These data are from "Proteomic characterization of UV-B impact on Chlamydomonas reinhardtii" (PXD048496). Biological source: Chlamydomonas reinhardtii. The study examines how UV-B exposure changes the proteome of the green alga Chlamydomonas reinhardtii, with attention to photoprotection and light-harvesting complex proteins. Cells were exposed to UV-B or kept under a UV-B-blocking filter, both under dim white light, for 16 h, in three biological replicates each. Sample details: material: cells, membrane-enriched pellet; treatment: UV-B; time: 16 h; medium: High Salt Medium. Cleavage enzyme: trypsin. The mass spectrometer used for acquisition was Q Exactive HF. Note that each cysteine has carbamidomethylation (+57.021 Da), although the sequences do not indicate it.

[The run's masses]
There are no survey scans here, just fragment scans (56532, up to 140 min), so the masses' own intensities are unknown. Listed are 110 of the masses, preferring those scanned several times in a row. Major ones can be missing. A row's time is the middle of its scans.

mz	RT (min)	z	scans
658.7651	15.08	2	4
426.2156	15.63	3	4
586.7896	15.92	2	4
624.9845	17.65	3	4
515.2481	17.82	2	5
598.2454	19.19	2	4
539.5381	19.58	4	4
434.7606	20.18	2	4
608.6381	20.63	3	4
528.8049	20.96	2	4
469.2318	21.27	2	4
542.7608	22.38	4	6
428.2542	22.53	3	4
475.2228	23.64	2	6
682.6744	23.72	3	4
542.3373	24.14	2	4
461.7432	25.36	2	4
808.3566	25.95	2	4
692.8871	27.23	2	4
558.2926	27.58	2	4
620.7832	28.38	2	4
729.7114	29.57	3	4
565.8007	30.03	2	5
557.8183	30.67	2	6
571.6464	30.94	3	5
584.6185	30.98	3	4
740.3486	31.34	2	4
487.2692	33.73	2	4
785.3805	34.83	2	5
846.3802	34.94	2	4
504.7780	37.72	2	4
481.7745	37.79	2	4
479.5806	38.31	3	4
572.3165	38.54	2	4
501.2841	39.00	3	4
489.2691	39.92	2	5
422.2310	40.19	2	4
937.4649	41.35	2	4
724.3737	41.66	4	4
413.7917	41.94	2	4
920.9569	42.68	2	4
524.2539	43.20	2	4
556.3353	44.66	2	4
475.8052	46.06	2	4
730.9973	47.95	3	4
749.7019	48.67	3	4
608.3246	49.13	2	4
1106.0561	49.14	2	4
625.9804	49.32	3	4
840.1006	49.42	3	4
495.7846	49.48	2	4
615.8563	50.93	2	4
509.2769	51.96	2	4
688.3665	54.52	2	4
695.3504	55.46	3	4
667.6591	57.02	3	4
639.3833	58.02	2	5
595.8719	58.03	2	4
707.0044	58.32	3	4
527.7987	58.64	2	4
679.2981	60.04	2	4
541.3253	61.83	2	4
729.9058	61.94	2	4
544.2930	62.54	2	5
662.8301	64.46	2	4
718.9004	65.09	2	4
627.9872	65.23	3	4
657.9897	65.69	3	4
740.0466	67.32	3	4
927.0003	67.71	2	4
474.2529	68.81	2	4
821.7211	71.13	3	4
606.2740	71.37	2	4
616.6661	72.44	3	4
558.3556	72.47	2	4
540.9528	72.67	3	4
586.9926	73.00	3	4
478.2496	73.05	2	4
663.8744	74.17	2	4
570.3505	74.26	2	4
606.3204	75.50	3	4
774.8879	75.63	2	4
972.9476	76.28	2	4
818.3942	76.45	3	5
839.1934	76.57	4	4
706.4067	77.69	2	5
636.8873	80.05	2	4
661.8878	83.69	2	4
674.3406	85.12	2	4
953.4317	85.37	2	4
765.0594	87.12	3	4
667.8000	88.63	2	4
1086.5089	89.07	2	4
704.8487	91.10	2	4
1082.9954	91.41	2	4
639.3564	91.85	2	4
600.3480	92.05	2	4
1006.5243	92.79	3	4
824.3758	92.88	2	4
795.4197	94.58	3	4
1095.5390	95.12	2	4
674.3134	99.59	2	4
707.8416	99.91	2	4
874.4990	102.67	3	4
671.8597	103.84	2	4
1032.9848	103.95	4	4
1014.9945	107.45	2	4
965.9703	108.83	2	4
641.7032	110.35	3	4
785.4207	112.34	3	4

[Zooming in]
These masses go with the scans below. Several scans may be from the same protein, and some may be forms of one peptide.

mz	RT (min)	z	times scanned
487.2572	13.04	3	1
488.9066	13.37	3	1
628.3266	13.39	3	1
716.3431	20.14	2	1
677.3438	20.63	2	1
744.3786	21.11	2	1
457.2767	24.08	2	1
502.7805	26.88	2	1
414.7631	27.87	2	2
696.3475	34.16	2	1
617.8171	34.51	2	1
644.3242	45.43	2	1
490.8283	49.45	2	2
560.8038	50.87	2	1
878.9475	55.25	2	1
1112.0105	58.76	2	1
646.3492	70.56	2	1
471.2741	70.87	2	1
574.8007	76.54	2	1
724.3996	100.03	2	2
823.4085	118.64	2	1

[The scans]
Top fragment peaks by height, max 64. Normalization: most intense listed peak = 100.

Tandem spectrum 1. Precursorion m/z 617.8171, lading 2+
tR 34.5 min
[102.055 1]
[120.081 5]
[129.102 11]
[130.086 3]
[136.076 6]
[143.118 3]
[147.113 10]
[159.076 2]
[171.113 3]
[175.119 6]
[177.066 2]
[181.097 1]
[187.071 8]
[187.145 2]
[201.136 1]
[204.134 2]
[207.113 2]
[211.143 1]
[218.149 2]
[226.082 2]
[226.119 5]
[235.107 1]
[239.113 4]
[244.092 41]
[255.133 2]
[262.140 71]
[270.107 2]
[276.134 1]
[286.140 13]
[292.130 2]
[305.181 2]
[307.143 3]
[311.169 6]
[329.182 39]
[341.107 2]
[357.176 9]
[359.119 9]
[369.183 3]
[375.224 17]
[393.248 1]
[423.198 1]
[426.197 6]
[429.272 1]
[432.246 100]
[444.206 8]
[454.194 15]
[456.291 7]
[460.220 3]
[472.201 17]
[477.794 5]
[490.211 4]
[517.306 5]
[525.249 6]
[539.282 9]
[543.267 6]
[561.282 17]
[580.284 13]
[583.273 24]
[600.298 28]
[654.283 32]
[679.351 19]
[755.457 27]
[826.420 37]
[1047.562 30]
Peak assignments:
147.11  y_1+
262.14  y_2+
580.28  b_5+
679.35  b_6+
826.42  b_7+
129.10  y_1-H2O+
130.09  y_1-NH3+
181.10  b_2-H2O+
171.11  a_2+
120.08  imm(F)
Rank 1: [+27.9949]-GIPHFVFFDK
Conf.: 45%
Could also be: none found
Source protein: Cytochrome c synthesis 5 protein (CCS5, D3K371), if the peptide is right

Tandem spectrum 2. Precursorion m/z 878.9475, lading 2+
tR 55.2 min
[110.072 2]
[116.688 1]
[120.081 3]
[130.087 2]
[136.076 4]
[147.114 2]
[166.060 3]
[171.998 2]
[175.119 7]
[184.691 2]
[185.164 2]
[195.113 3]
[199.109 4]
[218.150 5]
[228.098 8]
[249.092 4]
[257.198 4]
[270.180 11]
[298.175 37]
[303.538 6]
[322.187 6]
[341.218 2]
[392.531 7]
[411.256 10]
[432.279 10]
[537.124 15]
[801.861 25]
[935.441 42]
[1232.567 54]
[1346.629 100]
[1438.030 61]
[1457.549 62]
Peak assignments:
147.11  y_1+
218.15  y_2+
432.28  y_4+
1346.63  y_15+
199.11  b_2+
298.18  b_3+
411.26  b_4+
130.09  y_1-NH3+
270.18  a_3+
341.22  AVIG internal
Rank 1: [+27.9949]-VAVIGGGPSGACAAETLAK
Conf.: 40%
Could also be: none found
Source protein: Geranylgeranyl diphosphate reductase, chloroplastic (CHLRE_01g050950v5, A8HNE8), if the peptide is right

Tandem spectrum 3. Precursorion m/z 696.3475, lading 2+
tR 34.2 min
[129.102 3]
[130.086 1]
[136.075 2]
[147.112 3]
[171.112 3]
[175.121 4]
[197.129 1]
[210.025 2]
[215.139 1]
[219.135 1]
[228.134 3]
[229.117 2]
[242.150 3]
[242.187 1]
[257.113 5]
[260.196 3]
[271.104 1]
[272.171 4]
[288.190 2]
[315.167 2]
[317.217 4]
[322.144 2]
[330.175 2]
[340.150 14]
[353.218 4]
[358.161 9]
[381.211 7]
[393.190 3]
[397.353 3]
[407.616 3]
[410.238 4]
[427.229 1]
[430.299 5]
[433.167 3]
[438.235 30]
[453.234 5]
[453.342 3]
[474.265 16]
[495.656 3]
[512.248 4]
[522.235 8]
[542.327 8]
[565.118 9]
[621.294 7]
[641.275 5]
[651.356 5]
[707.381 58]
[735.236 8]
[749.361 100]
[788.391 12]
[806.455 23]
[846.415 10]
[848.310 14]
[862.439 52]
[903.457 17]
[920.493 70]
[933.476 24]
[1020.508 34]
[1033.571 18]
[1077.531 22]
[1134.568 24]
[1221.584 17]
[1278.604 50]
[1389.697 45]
Peak assignments:
175.12  y_1+
393.19  y_3+
522.24  y_4+
621.29  y_5+
749.36  y_7+
862.44  y_8+
933.48  y_9+
1020.51  y_10+
1077.53  y_11+
1134.57  y_12+
1221.58  y_13+
1278.60  y_14+
171.11  b_2+
315.17  b_4+
512.25  b_7-H2O+
228.13  GAV internal
229.12  VE internal
242.15  ALG internal
Rank 1: LGSGGSALGAVESMR
Conf.: 90%
Could also be: none found
Source protein: RNA-editing substrate-binding complex 6 protein domain-containing protein (CHLRE_09g386200v5, A0A2K3DCD9)

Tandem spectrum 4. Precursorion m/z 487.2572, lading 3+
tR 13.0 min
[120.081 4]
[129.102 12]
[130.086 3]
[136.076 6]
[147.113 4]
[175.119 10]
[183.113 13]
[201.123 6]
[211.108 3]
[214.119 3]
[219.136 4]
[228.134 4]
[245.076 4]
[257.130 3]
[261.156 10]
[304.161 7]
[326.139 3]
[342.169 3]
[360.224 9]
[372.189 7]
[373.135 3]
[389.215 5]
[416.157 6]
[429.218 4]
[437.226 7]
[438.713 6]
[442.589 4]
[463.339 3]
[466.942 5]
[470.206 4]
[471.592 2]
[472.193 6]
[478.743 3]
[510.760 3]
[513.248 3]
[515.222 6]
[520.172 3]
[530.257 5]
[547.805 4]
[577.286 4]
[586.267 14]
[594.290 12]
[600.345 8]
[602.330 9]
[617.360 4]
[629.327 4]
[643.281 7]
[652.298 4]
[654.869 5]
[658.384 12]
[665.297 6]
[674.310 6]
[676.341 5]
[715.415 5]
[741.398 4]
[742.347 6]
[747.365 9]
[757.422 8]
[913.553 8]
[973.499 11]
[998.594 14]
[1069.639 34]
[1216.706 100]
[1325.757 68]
Peak assignments:
147.11  y_1+
261.16  y_2+
360.22  y_3+
617.36  y_6+
416.16  b_3+
515.22  b_4+
586.27  b_5+
742.35  b_7+
129.10  y_1-H2O+
130.09  y_1-NH3+
757.42  y_8-H2O+
136.08  imm(Y)
Rank 1: YDHVAVGTGTVVNK
Conf.: 90%
Could also be: none found
Source protein: Geranylgeranyl diphosphate reductase, chloroplastic (CHLRE_01g050950v5, A8HNE8)

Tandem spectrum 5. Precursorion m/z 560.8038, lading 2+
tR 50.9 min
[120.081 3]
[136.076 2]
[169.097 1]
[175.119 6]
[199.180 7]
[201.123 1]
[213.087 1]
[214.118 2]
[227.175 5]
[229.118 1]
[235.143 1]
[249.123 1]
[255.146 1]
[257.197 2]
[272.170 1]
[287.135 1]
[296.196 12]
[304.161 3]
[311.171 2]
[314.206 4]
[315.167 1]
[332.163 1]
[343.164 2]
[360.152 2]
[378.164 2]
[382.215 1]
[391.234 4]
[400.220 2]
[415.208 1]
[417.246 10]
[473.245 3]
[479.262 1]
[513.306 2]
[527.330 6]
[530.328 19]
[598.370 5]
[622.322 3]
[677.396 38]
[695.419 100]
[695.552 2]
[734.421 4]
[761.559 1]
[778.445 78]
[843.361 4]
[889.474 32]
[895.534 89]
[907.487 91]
Peak assignments:
175.12  y_1+
304.16  y_2+
417.25  y_3+
530.33  y_4+
677.40  y_5+
778.45  y_6+
907.49  y_7+
214.12  b_3+
343.16  b_4+
287.14  y_2-NH3+
400.22  y_3-NH3+
513.31  y_4-NH3+
889.47  y_7-H2O+
315.17  a_4+
201.12  VE-CO internal
229.12  VE internal
249.12  TF internal
360.15  ETF-H2O internal
378.16  ETF internal
120.08  imm(F)
Rank 1: GGVETFLLER
Conf.: 99%
Could also be: none found
Source protein: Geranylgeranyl diphosphate reductase, chloroplastic (CHLRE_01g050950v5, A8HNE8)
Likely interfering peptide: IISIPAAALPR, 2+, precursor 561.36. Ions: b_2+ 227.18, y_2+ 272.17, b_3+ 314.21, y_5+ 527.33, y_6+ 598.37, y_7+ 695.42, y_9+ 895.53

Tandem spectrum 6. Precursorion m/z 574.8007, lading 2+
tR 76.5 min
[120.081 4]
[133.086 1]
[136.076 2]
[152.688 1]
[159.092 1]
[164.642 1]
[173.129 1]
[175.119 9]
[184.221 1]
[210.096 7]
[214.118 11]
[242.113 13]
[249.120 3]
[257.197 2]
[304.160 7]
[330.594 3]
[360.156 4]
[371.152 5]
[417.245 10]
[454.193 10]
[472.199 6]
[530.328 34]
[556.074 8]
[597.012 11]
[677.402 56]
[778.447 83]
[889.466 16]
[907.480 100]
Against scan 5, this peptide measures about 27.99 Da heavier. Recurring here: scan 5's y_1+, y_2+, y_3+, y_4+, y_5+, y_6+ and y_7+. Moved by the same mass: that scan's b_3+ to 242.11, b_4+ to 371.15.
Peak assignments:
175.12  y_1+
304.16  y_2+
417.25  y_3+
530.33  y_4+
677.40  y_5+
778.45  y_6+
907.48  y_7+
242.11  b_3+
371.15  b_4+
472.20  b_5+
889.47  y_7-H2O+
454.19  b_5-H2O+
214.12  a_3+
120.08  imm(F)
Rank 1: [+27.9949]-GGVETFLLER
Conf.: 85%
Could also be: none found
Source protein: Geranylgeranyl diphosphate reductase, chloroplastic (CHLRE_01g050950v5, A8HNE8)

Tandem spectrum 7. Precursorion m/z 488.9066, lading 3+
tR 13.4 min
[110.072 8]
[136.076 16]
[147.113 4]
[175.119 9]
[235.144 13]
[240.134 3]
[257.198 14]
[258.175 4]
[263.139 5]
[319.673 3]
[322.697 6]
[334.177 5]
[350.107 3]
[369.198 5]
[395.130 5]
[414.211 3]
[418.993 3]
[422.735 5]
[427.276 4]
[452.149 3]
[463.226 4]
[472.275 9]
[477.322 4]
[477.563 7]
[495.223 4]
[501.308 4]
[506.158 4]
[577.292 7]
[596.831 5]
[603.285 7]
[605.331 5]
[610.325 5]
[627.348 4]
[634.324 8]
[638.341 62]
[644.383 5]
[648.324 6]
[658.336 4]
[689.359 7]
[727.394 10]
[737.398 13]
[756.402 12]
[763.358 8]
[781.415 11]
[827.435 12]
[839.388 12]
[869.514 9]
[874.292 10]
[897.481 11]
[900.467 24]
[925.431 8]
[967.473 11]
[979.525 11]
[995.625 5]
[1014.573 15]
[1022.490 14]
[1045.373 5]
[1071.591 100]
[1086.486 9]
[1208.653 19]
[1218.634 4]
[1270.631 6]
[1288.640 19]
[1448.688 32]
Peak assignments:
147.11  y_1+
577.29  y_6+
634.32  y_7+
763.36  y_8+
603.29  b_6+
Rank 1: M[+15.9949]AAEAIVEGSANGTK
Conf.: 90%
Could also be: none found
Source protein: Geranylgeranyl diphosphate reductase, chloroplastic (CHLRE_01g050950v5, A8HNE8)

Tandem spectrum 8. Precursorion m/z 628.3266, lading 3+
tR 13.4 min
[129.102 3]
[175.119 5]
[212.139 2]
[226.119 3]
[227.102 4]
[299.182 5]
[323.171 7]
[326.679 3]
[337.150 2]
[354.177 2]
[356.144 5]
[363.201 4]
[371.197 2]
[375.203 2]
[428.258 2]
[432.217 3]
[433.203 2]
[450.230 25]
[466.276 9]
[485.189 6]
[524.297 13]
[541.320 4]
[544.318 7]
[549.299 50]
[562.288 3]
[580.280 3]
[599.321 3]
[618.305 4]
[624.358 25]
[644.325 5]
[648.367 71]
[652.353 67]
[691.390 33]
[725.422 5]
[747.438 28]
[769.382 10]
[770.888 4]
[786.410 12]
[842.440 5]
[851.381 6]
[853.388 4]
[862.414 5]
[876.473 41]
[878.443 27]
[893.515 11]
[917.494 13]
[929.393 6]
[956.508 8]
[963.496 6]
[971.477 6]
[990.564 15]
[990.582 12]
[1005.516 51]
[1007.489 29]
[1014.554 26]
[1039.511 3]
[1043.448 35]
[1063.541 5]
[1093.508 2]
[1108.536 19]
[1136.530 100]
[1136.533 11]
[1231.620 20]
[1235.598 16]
Peak assignments:
175.12  y_1+
363.20  y_3+
450.23  y_4+
549.30  y_5+
648.37  y_6+
747.44  y_7+
876.47  y_8+
1005.52  y_9+
1231.62  y_11+
299.18  b_3+
524.30  b_5+
652.35  b_6+
326.68  b_6++
375.20  b_7++
878.44  b_8+
1007.49  b_9+
1136.53  b_10+
1235.60  b_11+
618.31  b_11++
432.22  y_4-H2O+
433.20  y_4-NH3+
624.36  a_6+
1108.54  a_10+
226.12  PQ internal
227.10  PE internal
354.18  PQQ internal
356.14  PEE internal
485.19  PEEE internal
Rank 1: AARPQQPEEEVVVSSTR
Conf.: 99%
Could also be: none found
Source protein: Uncharacterized protein (CHLRE_12g507550v5, A0A2K3D2U2)

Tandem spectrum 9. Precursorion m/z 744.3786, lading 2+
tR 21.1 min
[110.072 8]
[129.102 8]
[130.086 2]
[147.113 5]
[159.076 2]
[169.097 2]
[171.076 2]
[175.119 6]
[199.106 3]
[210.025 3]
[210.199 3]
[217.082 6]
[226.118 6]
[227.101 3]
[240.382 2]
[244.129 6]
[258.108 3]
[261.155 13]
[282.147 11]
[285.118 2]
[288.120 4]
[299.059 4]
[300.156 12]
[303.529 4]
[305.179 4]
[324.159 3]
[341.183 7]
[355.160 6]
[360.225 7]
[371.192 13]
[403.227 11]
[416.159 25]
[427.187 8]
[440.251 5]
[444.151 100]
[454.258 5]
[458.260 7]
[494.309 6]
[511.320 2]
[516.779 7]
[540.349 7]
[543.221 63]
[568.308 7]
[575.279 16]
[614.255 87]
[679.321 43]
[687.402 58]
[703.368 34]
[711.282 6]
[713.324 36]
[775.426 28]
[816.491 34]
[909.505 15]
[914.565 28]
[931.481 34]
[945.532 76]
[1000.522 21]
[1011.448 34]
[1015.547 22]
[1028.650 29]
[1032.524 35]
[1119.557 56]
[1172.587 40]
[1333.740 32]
Against scan 4, this peptide measures about 27.99 Da heavier. The peaks in common include scan 4's y_1+, y_2+ and y_3+. Moved by the same mass: scan 4's b_3+ to 444.15, b_4+ to 543.22, b_5+ to 614.26.
Peak assignments:
147.11  y_1+
261.16  y_2+
360.23  y_3+
775.43  y_8+
945.53  y_10+
444.15  b_3+
543.22  b_4+
614.26  b_5+
713.32  b_6+
129.10  y_1-H2O+
130.09  y_1-NH3+
244.13  y_2-NH3+
1011.45  b_10-H2O+
416.16  a_3+
159.08  GT internal
110.07  imm(H)
Rank 1: [+27.9949]-YDHVAVGTGTVVNK
Conf.: 85%
Could also be: none found
Source protein: Geranylgeranyl diphosphate reductase, chloroplastic (CHLRE_01g050950v5, A8HNE8)

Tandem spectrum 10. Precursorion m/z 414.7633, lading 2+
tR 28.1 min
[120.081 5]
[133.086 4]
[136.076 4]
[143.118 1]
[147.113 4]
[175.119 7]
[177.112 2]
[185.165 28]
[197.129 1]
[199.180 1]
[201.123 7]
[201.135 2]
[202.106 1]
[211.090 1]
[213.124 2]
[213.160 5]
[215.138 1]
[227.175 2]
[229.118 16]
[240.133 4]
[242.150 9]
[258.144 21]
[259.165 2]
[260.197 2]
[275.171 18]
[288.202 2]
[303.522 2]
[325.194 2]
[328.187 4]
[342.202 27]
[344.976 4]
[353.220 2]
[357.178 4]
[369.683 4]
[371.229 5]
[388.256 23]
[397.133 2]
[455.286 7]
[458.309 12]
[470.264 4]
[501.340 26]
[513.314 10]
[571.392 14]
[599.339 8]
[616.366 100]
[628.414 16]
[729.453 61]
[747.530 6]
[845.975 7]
Peak assignments:
147.11  y_1+
275.17  y_2+
388.26  y_3+
501.34  y_4+
616.37  y_5+
729.45  y_6+
213.16  b_2+
328.19  b_3+
258.14  y_2-NH3+
371.23  y_3-NH3+
599.34  y_5-NH3+
185.17  a_2+
199.18  IL-CO internal
201.12  LD-CO internal
227.18  IL internal
229.12  LD internal
242.15  LQ internal
342.20  LDI internal
455.29  LDIL internal
470.26  DILQ internal
Rank 1: VLDILQK
Conf.: 98%
Could also be: none found
Source protein: Geranylgeranyl diphosphate reductase, chloroplastic (CHLRE_01g050950v5, A8HNE8)

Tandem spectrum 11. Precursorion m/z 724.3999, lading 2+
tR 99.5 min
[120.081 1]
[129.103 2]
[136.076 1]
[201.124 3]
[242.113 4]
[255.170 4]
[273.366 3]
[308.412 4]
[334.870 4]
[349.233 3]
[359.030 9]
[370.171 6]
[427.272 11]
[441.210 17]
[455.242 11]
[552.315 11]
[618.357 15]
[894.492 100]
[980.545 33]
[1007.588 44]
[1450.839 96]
Peak assignments:
618.36  y_6+
1007.59  y_9+
242.11  b_2+
370.17  b_3+
441.21  b_4+
136.08  imm(Y)
Rank 1: [+27.9949]-VNQAIYLLTTGAR
Conf.: 40%
Could also be: none found
Source protein: Small ribosomal subunit protein uS7 domain-containing protein (CHLRE_06g290950v5, A0A2K3DQA6), if the peptide is right

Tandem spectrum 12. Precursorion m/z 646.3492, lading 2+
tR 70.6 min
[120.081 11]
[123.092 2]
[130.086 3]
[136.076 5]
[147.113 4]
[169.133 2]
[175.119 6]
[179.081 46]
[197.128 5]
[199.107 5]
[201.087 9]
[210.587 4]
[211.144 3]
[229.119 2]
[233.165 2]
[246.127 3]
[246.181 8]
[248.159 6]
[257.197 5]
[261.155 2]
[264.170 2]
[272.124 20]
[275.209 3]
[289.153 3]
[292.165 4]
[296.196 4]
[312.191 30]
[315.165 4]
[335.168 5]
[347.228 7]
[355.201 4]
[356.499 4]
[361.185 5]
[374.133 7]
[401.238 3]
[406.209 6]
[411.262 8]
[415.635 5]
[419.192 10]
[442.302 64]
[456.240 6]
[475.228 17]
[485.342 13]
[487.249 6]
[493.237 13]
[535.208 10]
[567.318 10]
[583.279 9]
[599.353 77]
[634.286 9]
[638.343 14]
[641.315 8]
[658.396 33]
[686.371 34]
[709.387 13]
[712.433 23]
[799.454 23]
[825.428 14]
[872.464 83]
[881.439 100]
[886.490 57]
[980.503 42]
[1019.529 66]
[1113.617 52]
Peak assignments:
147.11  y_1+
248.16  y_2+
347.23  y_3+
567.32  y_5+
638.34  y_6+
709.39  y_7+
355.20  y_7++
881.44  y_9+
980.50  y_10+
199.11  b_2+
312.19  b_3+
411.26  b_4+
130.09  y_1-NH3+
272.12  VGD internal
136.08  imm(Y)
Rank 1: [+27.9949]-VALVGDAAGYVTK
Conf.: 85%
Could also be: none found
Source protein: Geranylgeranyl diphosphate reductase, chloroplastic (CHLRE_01g050950v5, A8HNE8)

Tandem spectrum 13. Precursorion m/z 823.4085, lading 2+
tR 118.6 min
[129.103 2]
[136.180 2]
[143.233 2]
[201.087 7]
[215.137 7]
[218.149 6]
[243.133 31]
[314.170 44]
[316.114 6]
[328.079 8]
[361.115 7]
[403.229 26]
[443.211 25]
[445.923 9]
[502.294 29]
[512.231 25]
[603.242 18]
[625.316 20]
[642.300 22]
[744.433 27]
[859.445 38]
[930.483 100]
Peak assignments:
218.15  y_2+
403.23  y_4+
502.29  y_5+
744.43  y_7+
859.45  y_8+
930.48  y_9+
243.13  b_2+
314.17  b_3+
443.21  b_4+
603.24  b_5+
129.10  y_1-H2O+
215.14  a_2+
201.09  AE internal
316.11  ADE internal
361.12  AEC internal
Rank 1: [+27.9949]-TIAECLADELVNAAK
Conf.: 90%
Could also be: none found
Source protein: Small ribosomal subunit protein uS7 domain-containing protein (CHLRE_06g290950v5, A0A2K3DQA6)

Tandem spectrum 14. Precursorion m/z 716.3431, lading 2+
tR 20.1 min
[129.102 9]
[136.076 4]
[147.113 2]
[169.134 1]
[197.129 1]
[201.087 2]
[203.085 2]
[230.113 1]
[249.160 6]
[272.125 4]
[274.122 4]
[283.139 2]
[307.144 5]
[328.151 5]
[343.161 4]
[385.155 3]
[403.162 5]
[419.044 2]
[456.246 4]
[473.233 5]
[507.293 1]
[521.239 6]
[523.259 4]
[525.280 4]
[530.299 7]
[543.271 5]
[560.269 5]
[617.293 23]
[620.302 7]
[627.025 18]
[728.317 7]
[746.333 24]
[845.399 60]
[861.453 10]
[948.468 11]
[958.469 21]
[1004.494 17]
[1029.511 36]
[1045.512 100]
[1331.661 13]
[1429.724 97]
Peak assignments:
147.11  y_1+
473.23  y_5+
560.27  y_6+
617.29  y_7+
746.33  y_8+
845.40  y_9+
958.47  y_10+
1029.51  y_11+
203.09  b_2+
274.12  b_3+
403.16  b_4+
129.10  y_1-H2O+
728.32  y_8-H2O+
385.16  b_4-H2O+
272.13  AAE internal
343.16  AAEA internal
Rank 1: MAAEAIVEGSAN[-17.0265]GTK
Conf.: 70%
Could also be: none found
Source protein: Geranylgeranyl diphosphate reductase, chloroplastic (CHLRE_01g050950v5, A8HNE8), if the peptide is right

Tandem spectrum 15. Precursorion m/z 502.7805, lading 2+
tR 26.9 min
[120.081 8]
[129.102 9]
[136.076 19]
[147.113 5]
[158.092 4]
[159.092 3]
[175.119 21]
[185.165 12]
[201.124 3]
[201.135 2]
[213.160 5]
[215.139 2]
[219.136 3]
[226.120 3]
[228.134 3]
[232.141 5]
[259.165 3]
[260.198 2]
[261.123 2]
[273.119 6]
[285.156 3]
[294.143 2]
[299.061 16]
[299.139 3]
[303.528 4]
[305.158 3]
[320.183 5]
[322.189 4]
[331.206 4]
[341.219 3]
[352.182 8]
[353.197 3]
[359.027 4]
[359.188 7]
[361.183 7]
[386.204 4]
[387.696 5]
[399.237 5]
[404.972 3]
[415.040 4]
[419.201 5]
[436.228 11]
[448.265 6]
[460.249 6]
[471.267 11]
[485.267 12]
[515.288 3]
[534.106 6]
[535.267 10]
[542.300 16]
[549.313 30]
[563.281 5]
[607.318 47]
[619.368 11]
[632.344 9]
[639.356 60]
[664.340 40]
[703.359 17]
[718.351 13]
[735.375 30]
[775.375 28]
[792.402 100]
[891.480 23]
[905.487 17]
Peak assignments:
175.12  y_1+
322.19  y_2+
436.23  y_3+
549.31  y_4+
664.34  y_5+
792.40  y_6+
905.49  y_7+
213.16  b_2+
341.22  b_3+
158.09  y_1-NH3+
305.16  y_2-NH3+
419.20  y_3-NH3+
775.38  y_6-NH3+
387.70  y_6-H2O++
185.17  a_2+
228.13  IN internal
120.08  imm(F)
Rank 1: VLQDINFR
Conf.: 99%
Could also be: none found
Source protein: Uncharacterized protein (CHLRE_12g507550v5, A0A2K3D2U2)

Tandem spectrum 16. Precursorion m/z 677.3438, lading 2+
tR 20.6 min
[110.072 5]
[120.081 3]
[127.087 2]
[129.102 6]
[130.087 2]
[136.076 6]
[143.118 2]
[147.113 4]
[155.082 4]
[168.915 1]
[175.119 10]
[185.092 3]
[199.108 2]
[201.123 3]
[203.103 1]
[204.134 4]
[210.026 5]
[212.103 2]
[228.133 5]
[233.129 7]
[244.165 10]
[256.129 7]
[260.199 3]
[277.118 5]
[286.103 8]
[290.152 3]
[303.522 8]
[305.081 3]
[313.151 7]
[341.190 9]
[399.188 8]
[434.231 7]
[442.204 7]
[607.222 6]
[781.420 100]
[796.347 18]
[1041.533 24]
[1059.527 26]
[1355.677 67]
Peak assignments:
147.11  y_1+
204.13  y_2+
341.19  y_3+
781.42  y_7+
1041.53  y_9+
185.09  b_2+
256.13  b_3+
313.15  b_4+
129.10  y_1-H2O+
130.09  y_1-NH3+
228.13  a_3+
127.09  GP-CO internal
155.08  GP internal
199.11  PT internal
110.07  imm(H)
136.08  imm(Y)
Rank 1: [+27.9949]-VGAGPYPTEIHGK
Conf.: 85%
Could also be: none found
Source protein: Adenylosuccinate synthetase, chloroplastic (PURA, A8IW34)

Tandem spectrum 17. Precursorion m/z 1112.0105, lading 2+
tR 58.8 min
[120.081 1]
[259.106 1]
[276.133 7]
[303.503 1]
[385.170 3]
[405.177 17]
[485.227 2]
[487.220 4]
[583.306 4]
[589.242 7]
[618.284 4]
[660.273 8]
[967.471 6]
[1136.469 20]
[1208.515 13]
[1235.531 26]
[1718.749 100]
Peak assignments: none
Rank 1: none found

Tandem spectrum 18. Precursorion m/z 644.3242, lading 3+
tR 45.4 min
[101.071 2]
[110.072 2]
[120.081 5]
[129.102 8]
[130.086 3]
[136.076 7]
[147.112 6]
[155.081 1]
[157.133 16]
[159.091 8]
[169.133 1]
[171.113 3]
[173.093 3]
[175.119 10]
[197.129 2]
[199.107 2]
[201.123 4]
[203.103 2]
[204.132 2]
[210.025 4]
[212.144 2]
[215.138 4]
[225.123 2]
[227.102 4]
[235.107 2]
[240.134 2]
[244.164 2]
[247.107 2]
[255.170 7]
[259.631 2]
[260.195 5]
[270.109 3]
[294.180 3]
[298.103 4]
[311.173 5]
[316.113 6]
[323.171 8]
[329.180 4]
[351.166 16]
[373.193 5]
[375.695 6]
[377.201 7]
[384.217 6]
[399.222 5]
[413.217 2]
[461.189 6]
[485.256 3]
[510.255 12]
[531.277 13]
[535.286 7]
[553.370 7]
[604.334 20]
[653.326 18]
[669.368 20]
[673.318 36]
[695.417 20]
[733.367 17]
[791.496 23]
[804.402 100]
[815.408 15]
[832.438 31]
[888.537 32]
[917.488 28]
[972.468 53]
Peak assignments:
147.11  y_1+
260.20  y_2+
604.33  y_6+
733.37  y_7+
804.40  y_8+
653.33  y_13++
171.11  b_2+
384.22  b_4+
129.10  y_1-H2O+
130.09  y_1-NH3+
298.10  DAE-H2O internal
316.11  DAE internal
101.07  imm(Q)
Rank 1: VAVNNQTATLDAEDSAAIK
Conf.: 70%
Could also be: none found
Source protein: DUF1254 domain-containing protein (CHLRE_01g003475v5, A0A2K3E4V5), if the peptide is right

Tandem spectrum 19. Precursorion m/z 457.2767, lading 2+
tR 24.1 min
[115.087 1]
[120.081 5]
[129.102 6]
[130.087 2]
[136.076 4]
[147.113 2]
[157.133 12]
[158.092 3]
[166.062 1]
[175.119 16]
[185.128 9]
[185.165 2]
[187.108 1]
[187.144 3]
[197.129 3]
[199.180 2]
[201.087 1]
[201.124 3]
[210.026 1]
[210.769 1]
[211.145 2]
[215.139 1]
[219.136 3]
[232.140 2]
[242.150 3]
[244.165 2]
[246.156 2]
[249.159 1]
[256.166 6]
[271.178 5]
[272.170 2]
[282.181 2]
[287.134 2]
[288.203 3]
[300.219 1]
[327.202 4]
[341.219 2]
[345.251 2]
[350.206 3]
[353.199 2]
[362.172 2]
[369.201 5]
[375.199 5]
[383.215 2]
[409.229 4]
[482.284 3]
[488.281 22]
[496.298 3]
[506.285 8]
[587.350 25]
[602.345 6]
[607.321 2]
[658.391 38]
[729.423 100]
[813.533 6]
Peak assignments:
175.12  y_1+
375.20  y_3+
488.28  y_4+
587.35  y_5+
658.39  y_6+
729.42  y_7+
185.13  b_2+
256.17  b_3+
327.20  b_4+
158.09  y_1-NH3+
287.13  y_2-NH3+
157.13  a_2+
201.09  AE internal
242.15  AAV internal
Rank 1: ALAAVLAER
Conf.: 99%
Could also be: none found
Source protein: RNA-editing substrate-binding complex 6 protein domain-containing protein (CHLRE_09g386200v5, A0A2K3DCD9)

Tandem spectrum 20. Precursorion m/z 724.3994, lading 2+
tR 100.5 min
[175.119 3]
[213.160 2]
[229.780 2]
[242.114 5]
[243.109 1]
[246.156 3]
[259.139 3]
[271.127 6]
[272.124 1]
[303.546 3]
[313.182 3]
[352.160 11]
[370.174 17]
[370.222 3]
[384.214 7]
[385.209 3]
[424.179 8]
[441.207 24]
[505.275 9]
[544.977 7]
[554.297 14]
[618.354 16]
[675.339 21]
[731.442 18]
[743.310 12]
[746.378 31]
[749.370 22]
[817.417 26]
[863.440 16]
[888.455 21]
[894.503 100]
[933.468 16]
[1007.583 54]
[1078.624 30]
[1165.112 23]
Peak assignments:
175.12  y_1+
246.16  y_2+
505.28  y_5+
618.35  y_6+
731.44  y_7+
894.50  y_8+
1007.58  y_9+
1078.62  y_10+
242.11  b_2+
370.17  b_3+
441.21  b_4+
554.30  b_5+
352.16  b_3-H2O+
424.18  b_4-NH3+
243.11  NQ internal
Rank 1: [+27.9949]-VNQAIYLLTTGAR
Conf.: 85%
Could also be: none found
Source protein: Small ribosomal subunit protein uS7 domain-containing protein (CHLRE_06g290950v5, A0A2K3DQA6)

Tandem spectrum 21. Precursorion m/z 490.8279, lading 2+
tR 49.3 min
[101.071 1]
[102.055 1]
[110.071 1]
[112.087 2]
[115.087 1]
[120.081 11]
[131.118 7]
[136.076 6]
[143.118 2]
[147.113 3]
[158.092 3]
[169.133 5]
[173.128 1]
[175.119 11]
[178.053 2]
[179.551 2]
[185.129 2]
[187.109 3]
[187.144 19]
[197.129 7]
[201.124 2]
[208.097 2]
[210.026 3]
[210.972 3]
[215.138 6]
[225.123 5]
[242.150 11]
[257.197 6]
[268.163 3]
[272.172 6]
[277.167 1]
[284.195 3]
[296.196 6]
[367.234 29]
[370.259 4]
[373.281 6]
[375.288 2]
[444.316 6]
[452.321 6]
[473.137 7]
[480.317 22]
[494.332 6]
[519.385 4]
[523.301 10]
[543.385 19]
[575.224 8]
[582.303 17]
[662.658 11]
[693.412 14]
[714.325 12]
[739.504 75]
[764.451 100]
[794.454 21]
Peak assignments:
147.11  y_1+
373.28  y_3+
444.32  y_4+
543.39  y_5+
739.50  y_7+
370.26  y_7++
242.15  b_2+
225.12  b_2-NH3+
284.20  VAL internal
296.20  PVV internal
367.23  PVVA internal
480.32  PVVAL internal
101.07  imm(Q)
Rank 1: LQPVVALLK
Conf.: 99%
Could also be: none found
Source protein: DNA-directed RNA polymerases I and III subunit RPAC1 (CHLRE_07g313302v5, A0A2K3DII1)

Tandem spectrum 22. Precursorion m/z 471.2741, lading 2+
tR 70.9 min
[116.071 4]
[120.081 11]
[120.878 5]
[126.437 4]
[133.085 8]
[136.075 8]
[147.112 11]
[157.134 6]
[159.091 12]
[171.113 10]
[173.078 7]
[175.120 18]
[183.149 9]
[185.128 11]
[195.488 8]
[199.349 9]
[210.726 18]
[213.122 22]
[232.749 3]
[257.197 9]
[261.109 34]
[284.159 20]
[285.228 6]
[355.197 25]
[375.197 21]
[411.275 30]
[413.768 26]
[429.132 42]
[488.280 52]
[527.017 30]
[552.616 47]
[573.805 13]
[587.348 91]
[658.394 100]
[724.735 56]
Relative to scan 19, this peptide measures about 27.99 Da heavier. Shared peaks include that scan's y_1+, y_3+, y_4+, y_5+ and y_6+. Moved by the same mass: that scan's b_2+ to 213.12, b_3+ to 284.16, b_4+ to 355.20.
Peak assignments:
175.12  y_1+
375.20  y_3+
488.28  y_4+
587.35  y_5+
658.39  y_6+
213.12  b_2+
284.16  b_3+
355.20  b_4+
185.13  a_2+
171.11  AV internal
Rank 1: [+27.9949]-ALAAVLAER
Conf.: 85%
Could also be: none found
Source protein: RNA-editing substrate-binding complex 6 protein domain-containing protein (CHLRE_09g386200v5, A0A2K3DCD9)

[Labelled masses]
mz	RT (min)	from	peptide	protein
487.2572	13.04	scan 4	YDHVAVGTGTVVNK	Geranylgeranyl diphosphate reductase, chloroplastic (A8HNE8)
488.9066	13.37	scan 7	M[+15.9949]AAEAIVEGSANGTK	Geranylgeranyl diphosphate reductase, chloroplastic (A8HNE8)
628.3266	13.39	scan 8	AARPQQPEEEVVVSSTR	Uncharacterized protein (A0A2K3D2U2)
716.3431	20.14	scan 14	MAAEAIVEGSAN[-17.0265]GTK (uncertain)	Geranylgeranyl diphosphate reductase, chloroplastic (A8HNE8), if the peptide is right
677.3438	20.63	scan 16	[+27.9949]-VGAGPYPTEIHGK	PURA
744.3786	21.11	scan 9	[+27.9949]-YDHVAVGTGTVVNK	Geranylgeranyl diphosphate reductase, chloroplastic (A8HNE8)
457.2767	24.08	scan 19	ALAAVLAER	RNA-editing substrate-binding complex 6 protein domain-containing protein (A0A2K3DCD9)
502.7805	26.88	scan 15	VLQDINFR	Uncharacterized protein (A0A2K3D2U2)
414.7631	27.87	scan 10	VLDILQK	Geranylgeranyl diphosphate reductase, chloroplastic (A8HNE8)
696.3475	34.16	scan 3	LGSGGSALGAVESMR	RNA-editing substrate-binding complex 6 protein domain-containing protein (A0A2K3DCD9)
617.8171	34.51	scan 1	[+27.9949]-GIPHFVFFDK (only a guess)	CCS5, if the peptide is right
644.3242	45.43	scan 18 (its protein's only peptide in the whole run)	VAVNNQTATLDAEDSAAIK (uncertain)	DUF1254 domain-containing protein (A0A2K3E4V5), if the peptide is right (rests on one peptide)
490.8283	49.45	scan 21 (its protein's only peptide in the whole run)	LQPVVALLK	DNA-directed RNA polymerases I and III subunit RPAC1 (A0A2K3DII1) (rests on one peptide)
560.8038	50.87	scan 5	GGVETFLLER	Geranylgeranyl diphosphate reductase, chloroplastic (A8HNE8)
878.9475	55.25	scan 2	[+27.9949]-VAVIGGGPSGACAAETLAK (only a guess)	Geranylgeranyl diphosphate reductase, chloroplastic (A8HNE8), if the peptide is right
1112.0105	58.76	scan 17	no label	-
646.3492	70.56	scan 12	[+27.9949]-VALVGDAAGYVTK	Geranylgeranyl diphosphate reductase, chloroplastic (A8HNE8)
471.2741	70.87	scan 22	[+27.9949]-ALAAVLAER	RNA-editing substrate-binding complex 6 protein domain-containing protein (A0A2K3DCD9)
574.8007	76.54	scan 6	[+27.9949]-GGVETFLLER	Geranylgeranyl diphosphate reductase, chloroplastic (A8HNE8)
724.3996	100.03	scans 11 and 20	[+27.9949]-VNQAIYLLTTGAR	Small ribosomal subunit protein uS7 domain-containing protein (A0A2K3DQA6)
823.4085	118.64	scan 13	[+27.9949]-TIAECLADELVNAAK	Small ribosomal subunit protein uS7 domain-containing protein (A0A2K3DQA6)

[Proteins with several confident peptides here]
- Scans 3, 19 and 22: 2 peptides of RNA-editing substrate-binding complex 6 protein domain-containing protein (CHLRE_09g386200v5, A0A2K3DCD9). These scans cover residues 274-282 and 492-506 of its 689 residues.
- Scans 4, 5, 6, 7, 9, 10 and 12: 5 peptides of Geranylgeranyl diphosphate reductase, chloroplastic (CHLRE_01g050950v5, A8HNE8). These scans cover residues 101-110, 293-306, 350-362, 377-391 and 415-421 of its 504 residues. Scans 2 and 14 may belong here too.
- Scans 8 and 15: 2 peptides of Uncharacterized protein (CHLRE_12g507550v5, A0A2K3D2U2). These scans cover residues 67-74 and 649-665 of its 703 residues.
- Scans 13 and 20: 2 peptides of Small ribosomal subunit protein uS7 domain-containing protein (CHLRE_06g290950v5, A0A2K3DQA6). These scans cover residues 136-148 and 157-171 of its 193 residues. Scan 11 may belong here too.